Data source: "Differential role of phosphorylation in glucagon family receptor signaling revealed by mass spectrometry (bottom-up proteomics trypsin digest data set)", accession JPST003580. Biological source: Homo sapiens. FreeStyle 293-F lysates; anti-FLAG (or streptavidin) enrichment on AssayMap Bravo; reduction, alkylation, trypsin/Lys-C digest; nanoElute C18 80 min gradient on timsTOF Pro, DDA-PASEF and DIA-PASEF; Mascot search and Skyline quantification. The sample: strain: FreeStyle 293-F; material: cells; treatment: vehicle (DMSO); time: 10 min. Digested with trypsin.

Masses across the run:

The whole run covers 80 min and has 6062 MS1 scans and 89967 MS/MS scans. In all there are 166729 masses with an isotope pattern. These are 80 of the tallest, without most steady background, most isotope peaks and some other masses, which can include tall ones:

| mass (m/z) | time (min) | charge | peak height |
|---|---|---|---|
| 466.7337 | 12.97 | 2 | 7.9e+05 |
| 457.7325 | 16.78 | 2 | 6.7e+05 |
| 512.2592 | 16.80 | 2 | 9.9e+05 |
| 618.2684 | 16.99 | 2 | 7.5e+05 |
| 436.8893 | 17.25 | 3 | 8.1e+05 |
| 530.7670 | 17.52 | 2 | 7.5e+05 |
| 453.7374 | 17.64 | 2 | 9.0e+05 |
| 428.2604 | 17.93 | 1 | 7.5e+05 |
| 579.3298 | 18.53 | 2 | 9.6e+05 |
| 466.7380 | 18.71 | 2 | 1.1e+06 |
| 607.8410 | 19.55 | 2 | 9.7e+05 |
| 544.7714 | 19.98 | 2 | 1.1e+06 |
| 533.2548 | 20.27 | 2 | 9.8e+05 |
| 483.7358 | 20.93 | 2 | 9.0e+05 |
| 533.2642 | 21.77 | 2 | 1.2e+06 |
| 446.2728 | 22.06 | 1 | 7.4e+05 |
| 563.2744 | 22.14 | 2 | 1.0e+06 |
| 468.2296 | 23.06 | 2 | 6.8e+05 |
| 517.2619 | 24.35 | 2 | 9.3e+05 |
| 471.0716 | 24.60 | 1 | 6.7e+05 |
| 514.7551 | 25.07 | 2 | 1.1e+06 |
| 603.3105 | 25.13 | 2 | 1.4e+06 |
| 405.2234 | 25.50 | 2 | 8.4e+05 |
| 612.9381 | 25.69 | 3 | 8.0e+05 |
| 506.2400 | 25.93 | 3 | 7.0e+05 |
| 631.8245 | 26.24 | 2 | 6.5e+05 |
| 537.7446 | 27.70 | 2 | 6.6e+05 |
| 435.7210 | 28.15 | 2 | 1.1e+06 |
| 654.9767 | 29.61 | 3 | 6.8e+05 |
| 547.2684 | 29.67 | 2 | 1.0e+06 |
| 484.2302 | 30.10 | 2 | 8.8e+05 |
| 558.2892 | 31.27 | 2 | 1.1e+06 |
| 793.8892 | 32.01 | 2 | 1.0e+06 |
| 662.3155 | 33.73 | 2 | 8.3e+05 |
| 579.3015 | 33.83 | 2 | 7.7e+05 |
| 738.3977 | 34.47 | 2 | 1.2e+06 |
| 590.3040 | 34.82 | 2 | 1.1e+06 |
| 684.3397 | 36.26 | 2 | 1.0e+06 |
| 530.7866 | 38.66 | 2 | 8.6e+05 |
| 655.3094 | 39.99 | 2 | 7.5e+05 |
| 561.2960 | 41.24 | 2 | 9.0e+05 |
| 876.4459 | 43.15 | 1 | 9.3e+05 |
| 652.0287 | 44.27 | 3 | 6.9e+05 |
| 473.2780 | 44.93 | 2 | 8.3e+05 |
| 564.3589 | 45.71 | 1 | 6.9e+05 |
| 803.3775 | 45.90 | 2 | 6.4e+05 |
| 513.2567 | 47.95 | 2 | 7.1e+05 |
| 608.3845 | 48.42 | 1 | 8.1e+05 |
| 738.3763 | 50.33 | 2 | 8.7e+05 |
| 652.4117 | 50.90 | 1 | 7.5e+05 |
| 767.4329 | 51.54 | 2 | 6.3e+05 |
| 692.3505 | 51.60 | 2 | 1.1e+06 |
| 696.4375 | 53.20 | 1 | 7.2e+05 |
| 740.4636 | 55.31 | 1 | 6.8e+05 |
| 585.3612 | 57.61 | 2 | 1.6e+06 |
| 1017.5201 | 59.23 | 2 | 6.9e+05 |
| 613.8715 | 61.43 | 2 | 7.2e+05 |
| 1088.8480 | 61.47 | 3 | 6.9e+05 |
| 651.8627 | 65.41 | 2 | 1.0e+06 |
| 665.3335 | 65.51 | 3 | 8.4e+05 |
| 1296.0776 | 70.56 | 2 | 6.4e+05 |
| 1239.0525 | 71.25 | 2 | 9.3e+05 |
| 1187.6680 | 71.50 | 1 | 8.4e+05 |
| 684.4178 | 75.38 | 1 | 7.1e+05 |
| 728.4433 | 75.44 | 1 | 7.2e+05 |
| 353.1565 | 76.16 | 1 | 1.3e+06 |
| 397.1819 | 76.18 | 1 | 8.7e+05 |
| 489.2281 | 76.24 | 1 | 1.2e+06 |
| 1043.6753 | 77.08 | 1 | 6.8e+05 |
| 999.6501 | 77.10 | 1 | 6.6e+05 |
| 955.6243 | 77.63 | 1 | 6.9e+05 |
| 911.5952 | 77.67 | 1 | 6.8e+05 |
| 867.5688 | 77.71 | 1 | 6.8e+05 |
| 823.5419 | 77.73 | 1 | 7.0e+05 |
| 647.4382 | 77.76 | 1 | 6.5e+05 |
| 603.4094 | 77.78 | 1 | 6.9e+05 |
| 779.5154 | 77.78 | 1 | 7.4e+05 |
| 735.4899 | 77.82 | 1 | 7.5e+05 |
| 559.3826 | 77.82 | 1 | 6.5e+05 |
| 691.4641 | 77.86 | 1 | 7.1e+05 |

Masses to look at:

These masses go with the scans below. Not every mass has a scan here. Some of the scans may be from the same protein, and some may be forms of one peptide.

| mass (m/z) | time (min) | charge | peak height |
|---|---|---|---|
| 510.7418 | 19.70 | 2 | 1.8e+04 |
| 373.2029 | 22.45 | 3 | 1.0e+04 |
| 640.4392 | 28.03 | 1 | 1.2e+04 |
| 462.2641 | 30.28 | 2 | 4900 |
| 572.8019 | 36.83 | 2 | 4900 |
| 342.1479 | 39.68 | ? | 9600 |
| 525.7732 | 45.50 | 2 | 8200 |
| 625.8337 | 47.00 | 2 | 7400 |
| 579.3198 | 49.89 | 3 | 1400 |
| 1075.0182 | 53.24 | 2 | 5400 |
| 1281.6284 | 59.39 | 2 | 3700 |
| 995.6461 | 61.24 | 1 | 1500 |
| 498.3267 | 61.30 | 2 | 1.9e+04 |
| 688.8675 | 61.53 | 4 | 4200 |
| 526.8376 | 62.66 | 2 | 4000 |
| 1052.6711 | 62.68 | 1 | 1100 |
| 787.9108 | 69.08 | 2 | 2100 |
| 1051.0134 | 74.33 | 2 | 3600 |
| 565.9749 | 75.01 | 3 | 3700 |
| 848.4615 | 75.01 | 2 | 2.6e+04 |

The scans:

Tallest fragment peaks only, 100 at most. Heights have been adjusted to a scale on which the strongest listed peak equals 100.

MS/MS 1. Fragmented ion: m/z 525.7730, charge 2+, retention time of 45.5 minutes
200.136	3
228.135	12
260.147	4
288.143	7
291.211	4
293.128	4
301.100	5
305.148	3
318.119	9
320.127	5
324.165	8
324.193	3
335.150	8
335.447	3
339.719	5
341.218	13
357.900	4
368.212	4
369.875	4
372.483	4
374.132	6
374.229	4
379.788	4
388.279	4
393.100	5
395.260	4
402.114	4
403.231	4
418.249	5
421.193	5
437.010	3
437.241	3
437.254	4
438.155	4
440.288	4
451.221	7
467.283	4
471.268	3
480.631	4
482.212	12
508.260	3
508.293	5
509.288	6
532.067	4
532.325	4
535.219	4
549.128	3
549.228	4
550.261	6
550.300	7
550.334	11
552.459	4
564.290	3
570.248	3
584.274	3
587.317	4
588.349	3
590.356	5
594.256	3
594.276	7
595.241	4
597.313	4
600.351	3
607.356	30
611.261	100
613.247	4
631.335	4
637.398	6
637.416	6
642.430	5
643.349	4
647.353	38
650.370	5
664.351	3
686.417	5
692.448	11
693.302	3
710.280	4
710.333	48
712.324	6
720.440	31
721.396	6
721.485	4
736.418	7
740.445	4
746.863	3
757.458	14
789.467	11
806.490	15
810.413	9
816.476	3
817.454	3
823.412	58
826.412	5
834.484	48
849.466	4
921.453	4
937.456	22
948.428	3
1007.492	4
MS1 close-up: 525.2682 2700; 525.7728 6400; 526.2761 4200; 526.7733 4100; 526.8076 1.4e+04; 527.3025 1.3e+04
Identified fragments: b2 = 228.135 | y2-NH3 = 318.119 | b3-NH3 = 324.193 | y2 = 335.150 | b3 = 341.218 | b4 = 440.288 | y3 = 482.212 | y4 = 611.261 | y5-NH3 = 693.302 | y5 = 710.333 | y6 = 823.412 | y7 = 937.456
Assignment: INLVEFC[Carbamidomethyl]R 99%
From: DNA-dependent protein kinase catalytic subunit (PRKDC, P78527)

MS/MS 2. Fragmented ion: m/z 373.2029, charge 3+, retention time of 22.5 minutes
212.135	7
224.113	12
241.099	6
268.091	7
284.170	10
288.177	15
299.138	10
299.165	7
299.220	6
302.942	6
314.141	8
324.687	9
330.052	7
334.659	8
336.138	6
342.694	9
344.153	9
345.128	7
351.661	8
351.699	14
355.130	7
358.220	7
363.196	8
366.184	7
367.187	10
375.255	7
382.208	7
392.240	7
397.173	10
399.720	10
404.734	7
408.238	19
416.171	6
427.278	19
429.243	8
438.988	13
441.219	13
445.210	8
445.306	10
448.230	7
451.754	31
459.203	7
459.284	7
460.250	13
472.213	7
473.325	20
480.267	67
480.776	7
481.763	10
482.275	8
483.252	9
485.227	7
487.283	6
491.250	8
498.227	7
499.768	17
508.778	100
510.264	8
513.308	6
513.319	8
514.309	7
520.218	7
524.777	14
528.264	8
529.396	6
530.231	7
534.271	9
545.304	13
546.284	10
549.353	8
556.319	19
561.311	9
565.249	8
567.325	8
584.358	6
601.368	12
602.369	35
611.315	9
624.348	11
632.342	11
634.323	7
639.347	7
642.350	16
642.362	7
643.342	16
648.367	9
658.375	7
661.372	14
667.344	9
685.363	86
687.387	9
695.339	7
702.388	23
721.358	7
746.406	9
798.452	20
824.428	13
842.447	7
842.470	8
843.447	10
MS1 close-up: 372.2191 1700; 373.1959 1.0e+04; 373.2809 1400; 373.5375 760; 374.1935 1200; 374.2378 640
Identified fragments: y5-H2O^2 = 342.694 | y5^2 = 351.699 | y6-NH3^2 = 399.720 | y6^2 = 408.238 | y3-NH3 = 427.278 | y7^2 = 451.754 | y8^2 = 480.267 | y9-H2O^2 = 499.768 | y9^2 = 508.778 | y4-NH3 = 556.319 | y5-NH3 = 685.363 | y5 = 702.388 | y6-NH3 = 798.452
Assignment: TGGSLEELRR 99%
From: DNA-dependent protein kinase catalytic subunit (PRKDC, P78527)

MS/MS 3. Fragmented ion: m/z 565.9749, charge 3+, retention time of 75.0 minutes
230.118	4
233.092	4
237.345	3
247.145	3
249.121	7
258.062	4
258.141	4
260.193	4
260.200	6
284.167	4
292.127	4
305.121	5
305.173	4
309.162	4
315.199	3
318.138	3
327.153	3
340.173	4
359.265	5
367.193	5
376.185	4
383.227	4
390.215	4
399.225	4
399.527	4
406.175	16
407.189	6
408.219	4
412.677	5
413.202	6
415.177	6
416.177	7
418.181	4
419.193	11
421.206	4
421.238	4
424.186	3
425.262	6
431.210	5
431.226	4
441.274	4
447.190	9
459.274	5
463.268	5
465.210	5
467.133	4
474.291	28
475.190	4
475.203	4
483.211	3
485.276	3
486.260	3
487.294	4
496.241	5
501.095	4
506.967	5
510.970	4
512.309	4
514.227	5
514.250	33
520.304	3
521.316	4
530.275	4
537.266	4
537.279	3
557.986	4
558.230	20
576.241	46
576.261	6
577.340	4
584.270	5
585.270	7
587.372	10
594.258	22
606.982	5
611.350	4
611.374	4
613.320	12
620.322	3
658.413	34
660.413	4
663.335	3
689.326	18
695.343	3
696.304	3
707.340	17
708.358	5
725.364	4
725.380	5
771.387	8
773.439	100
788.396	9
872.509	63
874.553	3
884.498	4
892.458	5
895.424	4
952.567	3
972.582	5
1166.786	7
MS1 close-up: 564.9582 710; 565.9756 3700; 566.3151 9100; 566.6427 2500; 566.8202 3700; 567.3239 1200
Identified fragments: a2 = 249.121 | y2 = 260.200 | y3 = 359.265 | internal-VDAI = 399.225 | b3-H2O = 406.175 | b3 = 424.186 | y4 = 474.291 | y5 = 587.372 | b5-H2O = 594.258 | y6 = 658.413 | b6-H2O = 707.340 | y7 = 773.439 | y8 = 872.509
Assignment: EFFSTIVVDAIDVLK 99%
From: DNA-dependent protein kinase catalytic subunit (PRKDC, P78527)

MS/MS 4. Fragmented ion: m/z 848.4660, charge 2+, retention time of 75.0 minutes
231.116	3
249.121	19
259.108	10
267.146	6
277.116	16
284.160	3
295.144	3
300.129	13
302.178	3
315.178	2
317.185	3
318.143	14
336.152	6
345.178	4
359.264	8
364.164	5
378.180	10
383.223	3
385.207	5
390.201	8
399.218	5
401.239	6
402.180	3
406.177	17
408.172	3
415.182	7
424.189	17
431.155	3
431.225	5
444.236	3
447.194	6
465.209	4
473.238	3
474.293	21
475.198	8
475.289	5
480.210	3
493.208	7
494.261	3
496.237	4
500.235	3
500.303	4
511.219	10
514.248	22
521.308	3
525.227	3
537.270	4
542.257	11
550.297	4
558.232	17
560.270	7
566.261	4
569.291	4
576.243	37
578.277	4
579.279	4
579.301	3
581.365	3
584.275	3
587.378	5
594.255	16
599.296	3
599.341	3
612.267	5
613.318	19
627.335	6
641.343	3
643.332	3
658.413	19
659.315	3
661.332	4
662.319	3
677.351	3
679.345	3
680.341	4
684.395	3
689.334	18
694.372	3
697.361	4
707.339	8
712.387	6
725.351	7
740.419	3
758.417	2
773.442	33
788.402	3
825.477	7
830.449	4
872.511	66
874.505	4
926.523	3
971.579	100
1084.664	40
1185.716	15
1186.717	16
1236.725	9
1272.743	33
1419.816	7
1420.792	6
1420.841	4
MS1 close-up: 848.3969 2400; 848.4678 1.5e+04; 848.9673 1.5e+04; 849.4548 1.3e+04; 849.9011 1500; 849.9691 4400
Same neutral mass as scan 3, at another charge and at about the same time. Recurring here: that scan's b3, y3, y4, y5, y6, y7 and y8.
Identified fragments: a2 = 249.121 | b2-H2O = 259.108 | b2 = 277.116 | internal-FF = 295.144 | y3 = 359.264 | internal-VVDA = 385.207 | internal-STIV = 401.239 | b3-H2O = 406.177 | internal-DAID = 415.182 | b3 = 424.189 | y4 = 474.293 | b4-H2O = 493.208 | b4 = 511.219 | a5 = 584.275 | y5 = 587.378 | b5-H2O = 594.255 | b5 = 612.267 | y6 = 658.413 | a6 = 697.361 | b6-H2O = 707.339 | b6 = 725.351 | y7 = 773.442 | y8 = 872.511 | y9 = 971.579 | y10 = 1084.664 | y11 = 1185.716 | y11 13C = 1186.717 | y12 = 1272.743 | y13 = 1419.816
Assignment: EFFSTIVVDAIDVLK 99%
From: DNA-dependent protein kinase catalytic subunit (PRKDC, P78527)

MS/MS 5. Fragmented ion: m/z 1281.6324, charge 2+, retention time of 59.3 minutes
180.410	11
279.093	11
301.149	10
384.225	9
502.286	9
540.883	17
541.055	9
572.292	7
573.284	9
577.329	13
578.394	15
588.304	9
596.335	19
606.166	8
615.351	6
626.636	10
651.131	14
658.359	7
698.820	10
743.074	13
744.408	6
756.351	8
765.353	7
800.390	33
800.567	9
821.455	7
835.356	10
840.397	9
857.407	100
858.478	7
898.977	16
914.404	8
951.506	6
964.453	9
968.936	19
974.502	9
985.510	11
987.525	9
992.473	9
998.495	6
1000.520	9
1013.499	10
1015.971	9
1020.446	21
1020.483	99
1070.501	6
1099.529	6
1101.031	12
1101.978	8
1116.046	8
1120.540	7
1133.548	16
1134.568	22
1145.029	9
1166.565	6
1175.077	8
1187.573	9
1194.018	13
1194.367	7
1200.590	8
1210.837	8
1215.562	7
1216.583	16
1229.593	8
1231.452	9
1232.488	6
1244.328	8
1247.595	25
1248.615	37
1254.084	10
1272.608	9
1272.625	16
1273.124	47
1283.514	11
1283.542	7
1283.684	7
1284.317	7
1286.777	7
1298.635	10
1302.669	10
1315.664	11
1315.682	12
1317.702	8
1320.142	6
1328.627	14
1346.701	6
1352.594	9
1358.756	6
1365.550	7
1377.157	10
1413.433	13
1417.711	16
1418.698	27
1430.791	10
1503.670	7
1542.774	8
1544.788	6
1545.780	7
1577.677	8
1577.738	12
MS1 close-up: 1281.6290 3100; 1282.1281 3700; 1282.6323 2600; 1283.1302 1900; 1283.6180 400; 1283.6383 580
Identified fragments: internal-TAQ = 301.149 | y5 = 588.304 | b6-H2O = 596.335 | y7 = 800.390 | y8-NH3 = 840.397 | y8 = 857.407 | b9 = 985.510 | y9 = 1020.483 | y10 = 1133.548 | b11 = 1216.583 | y11-H2O = 1229.593 | y11 = 1247.595 | parent-H2O^2 = 1272.625 | parent-NH3^2 = 1273.124 | b12-NH3 = 1298.635 | b12 = 1315.664 | y13 = 1417.711 | b14 = 1542.774 | y14 = 1577.738
Assignment: ITAQSIEELC[Carbamidomethyl]AVNLYGPDAQVDR 90%
From: DNA-dependent protein kinase catalytic subunit (PRKDC, P78527)

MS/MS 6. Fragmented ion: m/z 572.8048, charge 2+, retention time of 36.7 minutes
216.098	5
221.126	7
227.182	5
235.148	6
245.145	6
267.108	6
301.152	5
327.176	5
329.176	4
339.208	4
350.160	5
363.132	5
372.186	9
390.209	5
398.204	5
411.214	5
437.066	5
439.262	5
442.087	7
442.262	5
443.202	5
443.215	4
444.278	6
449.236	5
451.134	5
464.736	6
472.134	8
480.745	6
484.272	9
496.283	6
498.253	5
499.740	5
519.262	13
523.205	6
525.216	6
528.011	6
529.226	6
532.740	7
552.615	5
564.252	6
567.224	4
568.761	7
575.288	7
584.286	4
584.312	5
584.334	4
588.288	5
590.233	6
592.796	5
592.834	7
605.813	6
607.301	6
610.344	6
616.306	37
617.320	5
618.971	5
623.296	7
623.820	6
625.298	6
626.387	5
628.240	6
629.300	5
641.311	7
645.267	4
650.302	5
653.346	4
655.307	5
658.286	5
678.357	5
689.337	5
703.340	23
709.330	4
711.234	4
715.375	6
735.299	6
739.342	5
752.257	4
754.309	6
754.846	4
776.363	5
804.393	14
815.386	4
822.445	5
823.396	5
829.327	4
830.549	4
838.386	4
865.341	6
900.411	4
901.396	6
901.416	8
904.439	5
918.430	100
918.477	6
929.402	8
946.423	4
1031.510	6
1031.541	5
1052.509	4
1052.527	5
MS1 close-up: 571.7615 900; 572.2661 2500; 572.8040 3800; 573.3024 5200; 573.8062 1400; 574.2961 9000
Identified fragments: y3 = 390.209 | b4 = 442.262 | y4 = 519.262 | y5 = 616.306 | y6 = 703.340 | y7 = 804.393 | y8-H2O = 900.411 | y8-NH3 = 901.396 | y8 = 918.430 | y9 = 1031.510
Assignment: LLNTSPEGWK 99%
From: DNA-dependent protein kinase catalytic subunit (PRKDC, P78527)

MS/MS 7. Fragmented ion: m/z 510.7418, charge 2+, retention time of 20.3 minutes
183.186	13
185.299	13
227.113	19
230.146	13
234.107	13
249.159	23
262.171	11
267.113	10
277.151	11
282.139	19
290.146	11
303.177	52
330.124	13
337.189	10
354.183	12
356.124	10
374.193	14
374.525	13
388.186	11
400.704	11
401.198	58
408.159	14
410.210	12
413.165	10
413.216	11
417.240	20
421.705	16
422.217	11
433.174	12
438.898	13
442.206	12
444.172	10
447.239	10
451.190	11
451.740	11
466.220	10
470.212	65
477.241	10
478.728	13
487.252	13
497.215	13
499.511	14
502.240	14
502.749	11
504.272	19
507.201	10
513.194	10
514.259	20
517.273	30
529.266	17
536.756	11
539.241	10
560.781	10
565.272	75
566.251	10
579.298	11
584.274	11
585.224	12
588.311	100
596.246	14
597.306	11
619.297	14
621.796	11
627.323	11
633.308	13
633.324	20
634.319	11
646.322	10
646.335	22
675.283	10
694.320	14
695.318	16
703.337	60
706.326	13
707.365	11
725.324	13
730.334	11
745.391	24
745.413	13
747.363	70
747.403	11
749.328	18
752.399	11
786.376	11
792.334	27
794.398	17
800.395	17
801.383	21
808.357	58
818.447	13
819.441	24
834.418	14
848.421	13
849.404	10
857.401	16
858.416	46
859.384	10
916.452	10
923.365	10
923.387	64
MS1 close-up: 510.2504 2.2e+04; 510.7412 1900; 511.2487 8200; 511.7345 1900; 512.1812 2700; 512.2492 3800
Against scan 5, this peptide measures about 1541.78 Da lighter. The peaks in common include that scan's y5, y7 and y8.
Identified fragments: y2 = 290.146 | y7^2 = 400.704 | b4 = 433.174 | y4 = 517.273 | y5 = 588.311 | y6 = 703.337 | y7 = 800.395 | y8 = 857.401
Assignment: YGPDAQVDR 90%
From: DNA-dependent protein kinase catalytic subunit (PRKDC, P78527)

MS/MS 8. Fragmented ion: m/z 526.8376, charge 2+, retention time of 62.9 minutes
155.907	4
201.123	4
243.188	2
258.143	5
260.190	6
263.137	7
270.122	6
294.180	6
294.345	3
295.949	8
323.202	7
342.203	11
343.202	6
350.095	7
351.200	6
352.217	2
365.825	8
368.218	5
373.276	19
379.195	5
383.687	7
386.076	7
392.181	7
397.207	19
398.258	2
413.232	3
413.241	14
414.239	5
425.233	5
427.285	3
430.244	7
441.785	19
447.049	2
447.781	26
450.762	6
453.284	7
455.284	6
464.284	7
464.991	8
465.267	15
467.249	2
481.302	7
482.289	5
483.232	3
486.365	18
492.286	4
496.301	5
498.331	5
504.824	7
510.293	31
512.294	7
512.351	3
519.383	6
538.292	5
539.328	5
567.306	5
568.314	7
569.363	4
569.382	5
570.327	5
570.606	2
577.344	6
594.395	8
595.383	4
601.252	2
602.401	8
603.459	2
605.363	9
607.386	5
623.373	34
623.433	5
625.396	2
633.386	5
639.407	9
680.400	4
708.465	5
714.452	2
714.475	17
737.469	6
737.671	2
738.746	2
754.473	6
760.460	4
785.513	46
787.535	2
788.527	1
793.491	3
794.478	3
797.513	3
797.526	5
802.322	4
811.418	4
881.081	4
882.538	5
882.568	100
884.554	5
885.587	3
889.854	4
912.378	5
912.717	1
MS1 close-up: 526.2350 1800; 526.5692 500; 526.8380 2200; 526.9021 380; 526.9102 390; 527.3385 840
Identified fragments: internal-LDL = 342.203 | y3 = 373.276 | internal-PALD = 397.207 | internal-ALDL = 413.241 | y8^2 = 441.785 | internal-LDLL = 455.284 | y4 = 486.365 | internal-PALDL = 510.293 | b5 = 567.306 | internal-PALDLL = 623.373 | b6 = 680.400 | y6 = 714.475 | y7 = 785.513 | b7 = 793.491 | y8 = 882.568
Assignment: [Carbamidomethyl]-IPALDLLIK 90%
From: DNA-dependent protein kinase catalytic subunit (PRKDC, P78527)

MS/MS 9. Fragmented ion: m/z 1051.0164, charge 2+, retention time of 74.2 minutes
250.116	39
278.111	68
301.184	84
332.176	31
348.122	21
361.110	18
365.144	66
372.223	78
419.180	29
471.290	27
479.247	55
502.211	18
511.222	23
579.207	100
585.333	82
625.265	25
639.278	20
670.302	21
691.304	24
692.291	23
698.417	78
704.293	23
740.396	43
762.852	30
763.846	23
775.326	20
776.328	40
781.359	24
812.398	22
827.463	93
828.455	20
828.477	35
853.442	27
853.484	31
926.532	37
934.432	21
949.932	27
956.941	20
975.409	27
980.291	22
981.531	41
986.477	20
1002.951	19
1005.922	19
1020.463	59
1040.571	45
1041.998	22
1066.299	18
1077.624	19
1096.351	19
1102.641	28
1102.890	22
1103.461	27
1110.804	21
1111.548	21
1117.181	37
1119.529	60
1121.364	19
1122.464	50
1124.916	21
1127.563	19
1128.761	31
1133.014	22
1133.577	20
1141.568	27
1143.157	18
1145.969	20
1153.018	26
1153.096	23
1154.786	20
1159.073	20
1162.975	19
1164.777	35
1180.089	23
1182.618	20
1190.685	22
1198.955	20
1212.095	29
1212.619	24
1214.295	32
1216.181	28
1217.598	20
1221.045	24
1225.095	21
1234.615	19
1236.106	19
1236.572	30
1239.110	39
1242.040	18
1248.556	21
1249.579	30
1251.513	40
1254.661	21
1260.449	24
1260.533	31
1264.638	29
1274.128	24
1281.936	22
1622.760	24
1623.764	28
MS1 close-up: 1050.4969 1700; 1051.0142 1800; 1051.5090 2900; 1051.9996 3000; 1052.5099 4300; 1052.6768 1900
Identified fragments: y3 = 332.176 | y4 = 479.247 | b8-NH3^2 = 502.211 | b5 = 691.304 | y7 = 853.442 | b15^2 = 949.932 | y16^2 = 986.477 | b8 = 1020.463 | parent-H2O^2 = 1041.998 | b9 = 1119.529 | b10 = 1248.556 | y11-NH3 = 1264.638 | b13 = 1622.760 | b13 13C = 1623.764
Assignment: EFREEESLVEQFVFEAL 55%
From: DNA-dependent protein kinase catalytic subunit (PRKDC, P78527), if the peptide is right

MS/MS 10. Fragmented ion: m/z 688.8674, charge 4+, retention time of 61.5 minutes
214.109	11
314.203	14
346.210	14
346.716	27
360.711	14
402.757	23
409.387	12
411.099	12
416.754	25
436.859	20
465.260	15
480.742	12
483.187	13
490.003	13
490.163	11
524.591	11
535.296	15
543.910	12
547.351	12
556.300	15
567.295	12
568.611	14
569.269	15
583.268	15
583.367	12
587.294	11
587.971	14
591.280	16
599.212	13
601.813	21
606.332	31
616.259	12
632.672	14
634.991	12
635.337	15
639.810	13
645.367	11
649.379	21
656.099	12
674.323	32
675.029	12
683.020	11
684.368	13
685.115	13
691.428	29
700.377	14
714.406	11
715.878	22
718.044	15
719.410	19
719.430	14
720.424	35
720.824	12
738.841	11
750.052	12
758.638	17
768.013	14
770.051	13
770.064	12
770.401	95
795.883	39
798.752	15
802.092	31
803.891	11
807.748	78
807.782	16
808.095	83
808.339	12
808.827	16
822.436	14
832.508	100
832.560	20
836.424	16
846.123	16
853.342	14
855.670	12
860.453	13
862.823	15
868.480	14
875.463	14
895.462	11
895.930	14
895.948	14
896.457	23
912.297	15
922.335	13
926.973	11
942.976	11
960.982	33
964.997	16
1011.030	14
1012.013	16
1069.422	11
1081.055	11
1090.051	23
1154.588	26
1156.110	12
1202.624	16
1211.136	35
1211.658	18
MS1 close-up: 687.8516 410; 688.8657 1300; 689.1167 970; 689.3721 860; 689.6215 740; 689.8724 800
Identified fragments: y3-H2O = 314.203 | b8^2 = 416.754 | b6 = 606.332 | internal-PSQSTD = 616.259 | parent-H2O^4 = 684.368 | y7-H2O = 714.406 | b14-NH3^2 = 715.878 | b7 = 719.410 | b22^3 = 770.064 | b23^3 = 807.748 | b8 = 832.508 | y24^3 = 875.463 | y18^2 = 960.982 | b19^2 = 1011.030 | b21-H2O^2 = 1081.055 | b21^2 = 1090.051 | b22^2 = 1154.588 | b23-NH3^2 = 1202.624 | b23^2 = 1211.136
Assignment: AGLLHNILPSQSTDLHHSVGTELLSL 65%
From: DNA-dependent protein kinase catalytic subunit (PRKDC, P78527), if the peptide is right

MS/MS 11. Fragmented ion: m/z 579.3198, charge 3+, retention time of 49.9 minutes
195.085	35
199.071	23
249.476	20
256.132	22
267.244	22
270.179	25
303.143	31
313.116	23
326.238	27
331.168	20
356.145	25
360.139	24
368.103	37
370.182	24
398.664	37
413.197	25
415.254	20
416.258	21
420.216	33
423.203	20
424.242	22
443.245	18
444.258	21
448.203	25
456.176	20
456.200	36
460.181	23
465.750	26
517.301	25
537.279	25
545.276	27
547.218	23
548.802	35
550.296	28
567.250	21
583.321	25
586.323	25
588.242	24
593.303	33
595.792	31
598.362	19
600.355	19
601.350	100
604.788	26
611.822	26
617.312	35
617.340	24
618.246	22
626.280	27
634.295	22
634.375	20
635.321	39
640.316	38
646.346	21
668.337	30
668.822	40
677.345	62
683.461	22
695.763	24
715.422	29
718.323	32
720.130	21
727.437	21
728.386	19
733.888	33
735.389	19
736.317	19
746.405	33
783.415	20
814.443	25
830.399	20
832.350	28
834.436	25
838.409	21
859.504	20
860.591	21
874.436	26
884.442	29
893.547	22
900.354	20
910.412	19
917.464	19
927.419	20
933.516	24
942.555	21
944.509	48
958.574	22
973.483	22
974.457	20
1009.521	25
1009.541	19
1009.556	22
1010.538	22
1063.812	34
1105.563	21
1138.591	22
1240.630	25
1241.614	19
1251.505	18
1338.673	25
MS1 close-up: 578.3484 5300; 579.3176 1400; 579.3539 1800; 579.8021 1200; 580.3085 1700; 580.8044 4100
Identified fragments: b2 = 270.179 | b5 = 598.362 | y5-NH3 = 617.340 | y5 = 634.375 | y11-H2O^2 = 668.337 | y11-NH3^2 = 668.822 | y11^2 = 677.345 | y12^2 = 733.888 | y13^2 = 783.415 | y8 = 1009.541 | y8 13C = 1010.538 | y9 = 1138.591
Assignment: [Carbamidomethyl]-LVINTEEVFRPYAK 35%
From: DNA-dependent protein kinase catalytic subunit (PRKDC, P78527), if the peptide is right

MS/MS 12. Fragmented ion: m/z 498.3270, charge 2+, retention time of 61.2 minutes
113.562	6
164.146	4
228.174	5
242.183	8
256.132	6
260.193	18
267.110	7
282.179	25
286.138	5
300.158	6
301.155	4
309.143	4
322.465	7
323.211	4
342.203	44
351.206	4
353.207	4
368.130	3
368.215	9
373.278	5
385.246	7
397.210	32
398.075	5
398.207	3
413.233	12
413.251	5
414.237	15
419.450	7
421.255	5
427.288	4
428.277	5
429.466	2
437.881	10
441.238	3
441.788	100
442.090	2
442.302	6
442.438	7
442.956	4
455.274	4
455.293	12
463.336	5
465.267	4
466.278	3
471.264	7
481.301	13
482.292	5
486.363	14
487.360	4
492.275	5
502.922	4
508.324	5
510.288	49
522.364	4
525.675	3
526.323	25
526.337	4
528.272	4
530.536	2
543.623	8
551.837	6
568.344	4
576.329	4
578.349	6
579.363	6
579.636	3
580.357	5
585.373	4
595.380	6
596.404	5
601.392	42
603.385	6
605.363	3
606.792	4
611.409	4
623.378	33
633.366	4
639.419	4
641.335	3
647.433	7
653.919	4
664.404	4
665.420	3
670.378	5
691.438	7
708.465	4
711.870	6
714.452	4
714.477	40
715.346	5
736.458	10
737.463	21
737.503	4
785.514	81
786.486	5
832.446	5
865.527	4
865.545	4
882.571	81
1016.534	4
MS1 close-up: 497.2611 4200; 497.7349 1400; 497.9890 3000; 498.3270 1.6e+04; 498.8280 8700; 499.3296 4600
Against scan 8, this peptide measures about 57.02 Da lighter. The peaks in common include scan 8's y3, y4, y6, y7, y8 and y8^2. Shifted by that mass: scan 8's b5 to 510.288, b6 to 623.378, b7 to 736.458.
Identified fragments: y2 = 260.193 | b3 = 282.179 | internal-ALD = 300.158 | internal-LDL = 342.203 | y3 = 373.278 | internal-PALD = 397.210 | y8^2 = 441.788 | y4 = 486.363 | b5-H2O = 492.275 | b5 = 510.288 | a6 = 595.380 | y5 = 601.392 | b6-H2O = 605.363 | b6 = 623.378 | a7 = 708.465 | y6 = 714.477 | b7 = 736.458 | y7 = 785.514 | y8-NH3 = 865.545 | y8 = 882.571
Assignment: IPALDLLIK 99%
From: DNA-dependent protein kinase catalytic subunit (PRKDC, P78527)

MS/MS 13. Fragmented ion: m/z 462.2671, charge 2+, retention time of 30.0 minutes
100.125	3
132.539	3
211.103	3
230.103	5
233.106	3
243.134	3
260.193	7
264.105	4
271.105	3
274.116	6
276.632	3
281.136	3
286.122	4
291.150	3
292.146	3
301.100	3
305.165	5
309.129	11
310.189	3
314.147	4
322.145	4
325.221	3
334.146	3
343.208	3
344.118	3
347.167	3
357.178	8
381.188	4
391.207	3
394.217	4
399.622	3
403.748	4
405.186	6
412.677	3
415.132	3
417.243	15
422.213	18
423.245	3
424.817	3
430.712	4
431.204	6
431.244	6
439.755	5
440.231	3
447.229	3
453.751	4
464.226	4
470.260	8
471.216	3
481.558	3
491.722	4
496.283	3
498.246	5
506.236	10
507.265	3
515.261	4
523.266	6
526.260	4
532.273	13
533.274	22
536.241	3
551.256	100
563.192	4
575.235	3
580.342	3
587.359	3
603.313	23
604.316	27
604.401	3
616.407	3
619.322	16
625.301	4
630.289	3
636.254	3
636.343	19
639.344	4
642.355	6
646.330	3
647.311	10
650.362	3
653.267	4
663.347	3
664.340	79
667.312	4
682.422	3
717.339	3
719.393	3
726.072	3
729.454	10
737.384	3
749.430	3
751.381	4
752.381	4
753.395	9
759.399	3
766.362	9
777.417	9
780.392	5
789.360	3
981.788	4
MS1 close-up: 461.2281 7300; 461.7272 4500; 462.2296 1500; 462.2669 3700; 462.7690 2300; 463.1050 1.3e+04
Identified fragments: y2 = 260.193 | a2 = 281.136 | b2 = 309.129 | internal-NLE = 357.178 | a3 = 394.217 | b3-NH3 = 405.186 | b3 = 422.213 | parent-NH3^2 = 453.751 | internal-NLEI = 470.260 | b4 = 551.256 | a5 = 636.343 | b5-H2O = 646.330 | b5-NH3 = 647.311 | b5 = 664.340 | y6 = 729.454 | a6 = 749.430 | b6 = 777.417
Assignment: [Carbamidomethyl]-HNLEIIK 85% / H[Carbamidomethyl]NLEIIK 5%
These differ only in where the modification sits.
From: DNA-dependent protein kinase catalytic subunit (PRKDC, P78527)

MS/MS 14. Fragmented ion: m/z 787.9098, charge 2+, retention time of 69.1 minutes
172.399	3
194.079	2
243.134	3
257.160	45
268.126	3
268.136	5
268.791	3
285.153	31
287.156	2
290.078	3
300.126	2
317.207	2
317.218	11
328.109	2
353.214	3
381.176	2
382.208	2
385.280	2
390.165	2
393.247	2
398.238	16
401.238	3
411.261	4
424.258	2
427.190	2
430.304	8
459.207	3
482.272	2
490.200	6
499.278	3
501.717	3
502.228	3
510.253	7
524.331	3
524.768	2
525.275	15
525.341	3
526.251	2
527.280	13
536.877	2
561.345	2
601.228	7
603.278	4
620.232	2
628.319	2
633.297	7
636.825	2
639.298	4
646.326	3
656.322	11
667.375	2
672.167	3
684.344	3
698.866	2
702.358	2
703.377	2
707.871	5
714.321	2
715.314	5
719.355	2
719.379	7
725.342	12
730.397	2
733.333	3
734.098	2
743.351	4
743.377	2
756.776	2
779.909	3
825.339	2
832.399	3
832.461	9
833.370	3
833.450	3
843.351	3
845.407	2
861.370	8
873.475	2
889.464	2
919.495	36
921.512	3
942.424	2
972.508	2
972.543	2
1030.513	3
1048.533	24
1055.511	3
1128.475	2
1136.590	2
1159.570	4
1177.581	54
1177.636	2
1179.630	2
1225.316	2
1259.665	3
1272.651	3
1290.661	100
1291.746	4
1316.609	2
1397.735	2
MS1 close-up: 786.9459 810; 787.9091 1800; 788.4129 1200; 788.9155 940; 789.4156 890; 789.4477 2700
Identified fragments: internal-LE = 243.134 | a2 = 257.160 | b2-NH3 = 268.126 | b2 = 285.153 | internal-C[Carbamidomethyl]E = 290.078 | y3 = 317.218 | b3 = 398.238 | y4 = 430.304 | internal-LEES = 459.207 | b4-NH3 = 510.253 | y9^2 = 524.768 | b4 = 527.280 | y11-H2O^2 = 636.825 | b5-NH3 = 639.298 | b5 = 656.322 | y6-NH3 = 702.358 | y6 = 719.379 | b6-H2O = 725.342 | b6 = 743.351 | y7 = 832.461 | y8 = 919.495 | y9-H2O = 1030.513 | y9 = 1048.533 | b9-NH3 = 1128.475 | y10-H2O = 1159.570 | y10 = 1177.581 | y11-H2O = 1272.651 | y11 = 1290.661
Assignment: [Carbamidomethyl]-NILEESLC[Carbamidomethyl]ELVAK 65%
From: DNA-dependent protein kinase catalytic subunit (PRKDC, P78527), if the peptide is right

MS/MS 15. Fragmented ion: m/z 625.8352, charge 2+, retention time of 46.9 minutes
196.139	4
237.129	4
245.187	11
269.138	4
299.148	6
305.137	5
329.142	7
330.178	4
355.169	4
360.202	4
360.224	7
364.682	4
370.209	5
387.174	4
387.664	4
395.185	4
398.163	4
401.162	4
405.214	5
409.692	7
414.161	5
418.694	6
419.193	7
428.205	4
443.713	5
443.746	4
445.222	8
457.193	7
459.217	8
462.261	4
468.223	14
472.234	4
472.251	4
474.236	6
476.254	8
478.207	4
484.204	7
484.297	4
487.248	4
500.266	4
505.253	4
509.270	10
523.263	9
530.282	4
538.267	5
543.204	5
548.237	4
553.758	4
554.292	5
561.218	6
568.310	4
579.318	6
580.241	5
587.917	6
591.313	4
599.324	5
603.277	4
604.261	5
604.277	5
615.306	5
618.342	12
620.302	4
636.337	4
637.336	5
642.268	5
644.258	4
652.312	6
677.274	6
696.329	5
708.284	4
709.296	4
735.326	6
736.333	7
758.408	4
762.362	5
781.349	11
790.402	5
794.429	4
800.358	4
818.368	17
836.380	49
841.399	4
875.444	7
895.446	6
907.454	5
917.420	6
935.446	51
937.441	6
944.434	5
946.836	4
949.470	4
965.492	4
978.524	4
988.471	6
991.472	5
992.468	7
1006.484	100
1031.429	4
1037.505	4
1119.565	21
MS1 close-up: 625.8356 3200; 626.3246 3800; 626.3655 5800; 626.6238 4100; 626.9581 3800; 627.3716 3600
Identified fragments: y2 = 245.187 | b3 = 405.214 | b7-H2O^2 = 409.692 | b7^2 = 418.694 | b8-H2O^2 = 459.217 | b8^2 = 468.223 | b4-H2O = 474.236 | b5-NH3 = 603.277 | b5 = 620.302 | b6 = 735.326 | b7-H2O = 818.368 | b7 = 836.380 | a8 = 907.454 | b8 = 935.446 | b9-H2O = 988.471 | b9 = 1006.484 | b10 = 1119.565
Assignment: KFESQDTVALL 99%
From: DNA-dependent protein kinase catalytic subunit (PRKDC, P78527)

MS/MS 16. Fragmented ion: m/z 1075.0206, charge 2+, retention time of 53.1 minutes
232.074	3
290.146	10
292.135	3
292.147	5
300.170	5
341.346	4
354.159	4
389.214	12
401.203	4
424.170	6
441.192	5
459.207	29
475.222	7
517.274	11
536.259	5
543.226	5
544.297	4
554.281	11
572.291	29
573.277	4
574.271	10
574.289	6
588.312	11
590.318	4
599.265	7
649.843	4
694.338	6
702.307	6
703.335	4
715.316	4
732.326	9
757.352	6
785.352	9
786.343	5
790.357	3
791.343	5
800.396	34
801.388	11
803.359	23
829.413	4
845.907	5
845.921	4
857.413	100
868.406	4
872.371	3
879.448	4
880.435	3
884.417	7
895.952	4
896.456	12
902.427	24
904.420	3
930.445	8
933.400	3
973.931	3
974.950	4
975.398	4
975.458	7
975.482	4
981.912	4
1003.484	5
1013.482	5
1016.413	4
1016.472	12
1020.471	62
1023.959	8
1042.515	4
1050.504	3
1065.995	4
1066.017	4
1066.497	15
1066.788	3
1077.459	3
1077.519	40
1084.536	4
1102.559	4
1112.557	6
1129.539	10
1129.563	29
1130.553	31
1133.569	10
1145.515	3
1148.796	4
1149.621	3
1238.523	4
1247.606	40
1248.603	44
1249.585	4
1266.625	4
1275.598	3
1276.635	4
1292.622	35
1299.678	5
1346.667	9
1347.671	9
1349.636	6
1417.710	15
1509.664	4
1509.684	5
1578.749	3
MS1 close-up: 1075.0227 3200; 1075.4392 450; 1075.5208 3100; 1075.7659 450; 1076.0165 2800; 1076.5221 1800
Relative to scan 5, this peptide measures about 413.22 Da lighter. The peaks in common include that scan's y5, y7, y8, y9, y10, y11 and y13. Moved by the same mass: that scan's b9 to 572.291 (b5 here), b11 to 803.359 (b7 here), b12 to 902.427 (b8 here), b14 to 1129.563 (b10 here).
Identified fragments: internal-C[Carbamidomethyl]A = 232.074 | y2 = 290.146 | y3 = 389.214 | b4-H2O = 441.192 | b4 = 459.207 | y4 = 517.274 | a5 = 544.297 | b5-H2O = 554.281 | b5 = 572.291 | y5 = 588.312 | y6 = 703.335 | b6 = 732.326 | b7-H2O = 785.352 | y7 = 800.396 | b7 = 803.359 | y15^2 = 845.921 | y8 = 857.413 | b8-H2O = 884.417 | b8 = 902.427 | y17^2 = 974.950 | y17^2 13C = 975.458 | b9 = 1016.472 | y9 = 1020.471 | parent-H2O^2 = 1066.017 | parent-NH3^2 = 1066.497 | b10 = 1129.563 | y10 = 1133.569 | y11 = 1247.606 | y11 13C = 1248.603 | b11-NH3 = 1275.598 | b11 = 1292.622 | y12 = 1346.667 | y12 13C = 1347.671 | b12 = 1349.636 | y13 = 1417.710
Assignment: SIEELC[Carbamidomethyl]AVNLYGPDAQVDR 99%
From: DNA-dependent protein kinase catalytic subunit (PRKDC, P78527)

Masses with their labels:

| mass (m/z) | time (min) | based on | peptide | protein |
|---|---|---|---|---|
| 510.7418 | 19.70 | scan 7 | YGPDAQVDR | PRKDC |
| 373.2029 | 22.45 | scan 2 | TGGSLEELRR | PRKDC |
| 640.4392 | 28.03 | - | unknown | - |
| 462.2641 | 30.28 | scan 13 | [Carbamidomethyl]-HNLEIIK (site uncertain) | PRKDC |
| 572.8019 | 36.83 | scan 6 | LLNTSPEGWK | PRKDC |
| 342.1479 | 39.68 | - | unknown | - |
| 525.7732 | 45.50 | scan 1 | INLVEFC[Carbamidomethyl]R | PRKDC |
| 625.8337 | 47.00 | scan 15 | KFESQDTVALL | PRKDC |
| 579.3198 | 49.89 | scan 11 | [Carbamidomethyl]-LVINTEEVFRPYAK (only a guess) | PRKDC, if the peptide is right |
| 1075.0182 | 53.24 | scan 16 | SIEELC[Carbamidomethyl]AVNLYGPDAQVDR | PRKDC |
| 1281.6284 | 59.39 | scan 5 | ITAQSIEELC[Carbamidomethyl]AVNLYGPDAQVDR | PRKDC |
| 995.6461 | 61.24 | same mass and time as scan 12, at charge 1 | IPALDLLIK | PRKDC |
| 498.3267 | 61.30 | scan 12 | IPALDLLIK | PRKDC |
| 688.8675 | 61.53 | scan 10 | AGLLHNILPSQSTDLHHSVGTELLSL (uncertain) | PRKDC, if the peptide is right |
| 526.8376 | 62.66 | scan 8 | [Carbamidomethyl]-IPALDLLIK | PRKDC |
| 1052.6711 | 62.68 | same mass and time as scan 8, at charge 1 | [Carbamidomethyl]-IPALDLLIK | PRKDC |
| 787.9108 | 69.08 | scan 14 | [Carbamidomethyl]-NILEESLC[Carbamidomethyl]ELVAK (uncertain) | PRKDC, if the peptide is right |
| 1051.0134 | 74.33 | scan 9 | EFREEESLVEQFVFEAL (uncertain) | PRKDC, if the peptide is right |
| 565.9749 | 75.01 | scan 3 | EFFSTIVVDAIDVLK | PRKDC |
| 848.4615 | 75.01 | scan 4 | EFFSTIVVDAIDVLK | PRKDC |

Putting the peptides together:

- Scans 1, 2, 3, 4, 5, 6, 7, 8, 12, 13, 15 and 16: 10 peptides of DNA-dependent protein kinase catalytic subunit (PRKDC, P78527). These scans cover residues 125-133, 624-631, 1000-1010, 1348-1357, 1423-1445, 1703-1712, 1838-1852 and 2233-2239 of its 4128 residues. Scans 9, 10, 11 and 14 may belong here too.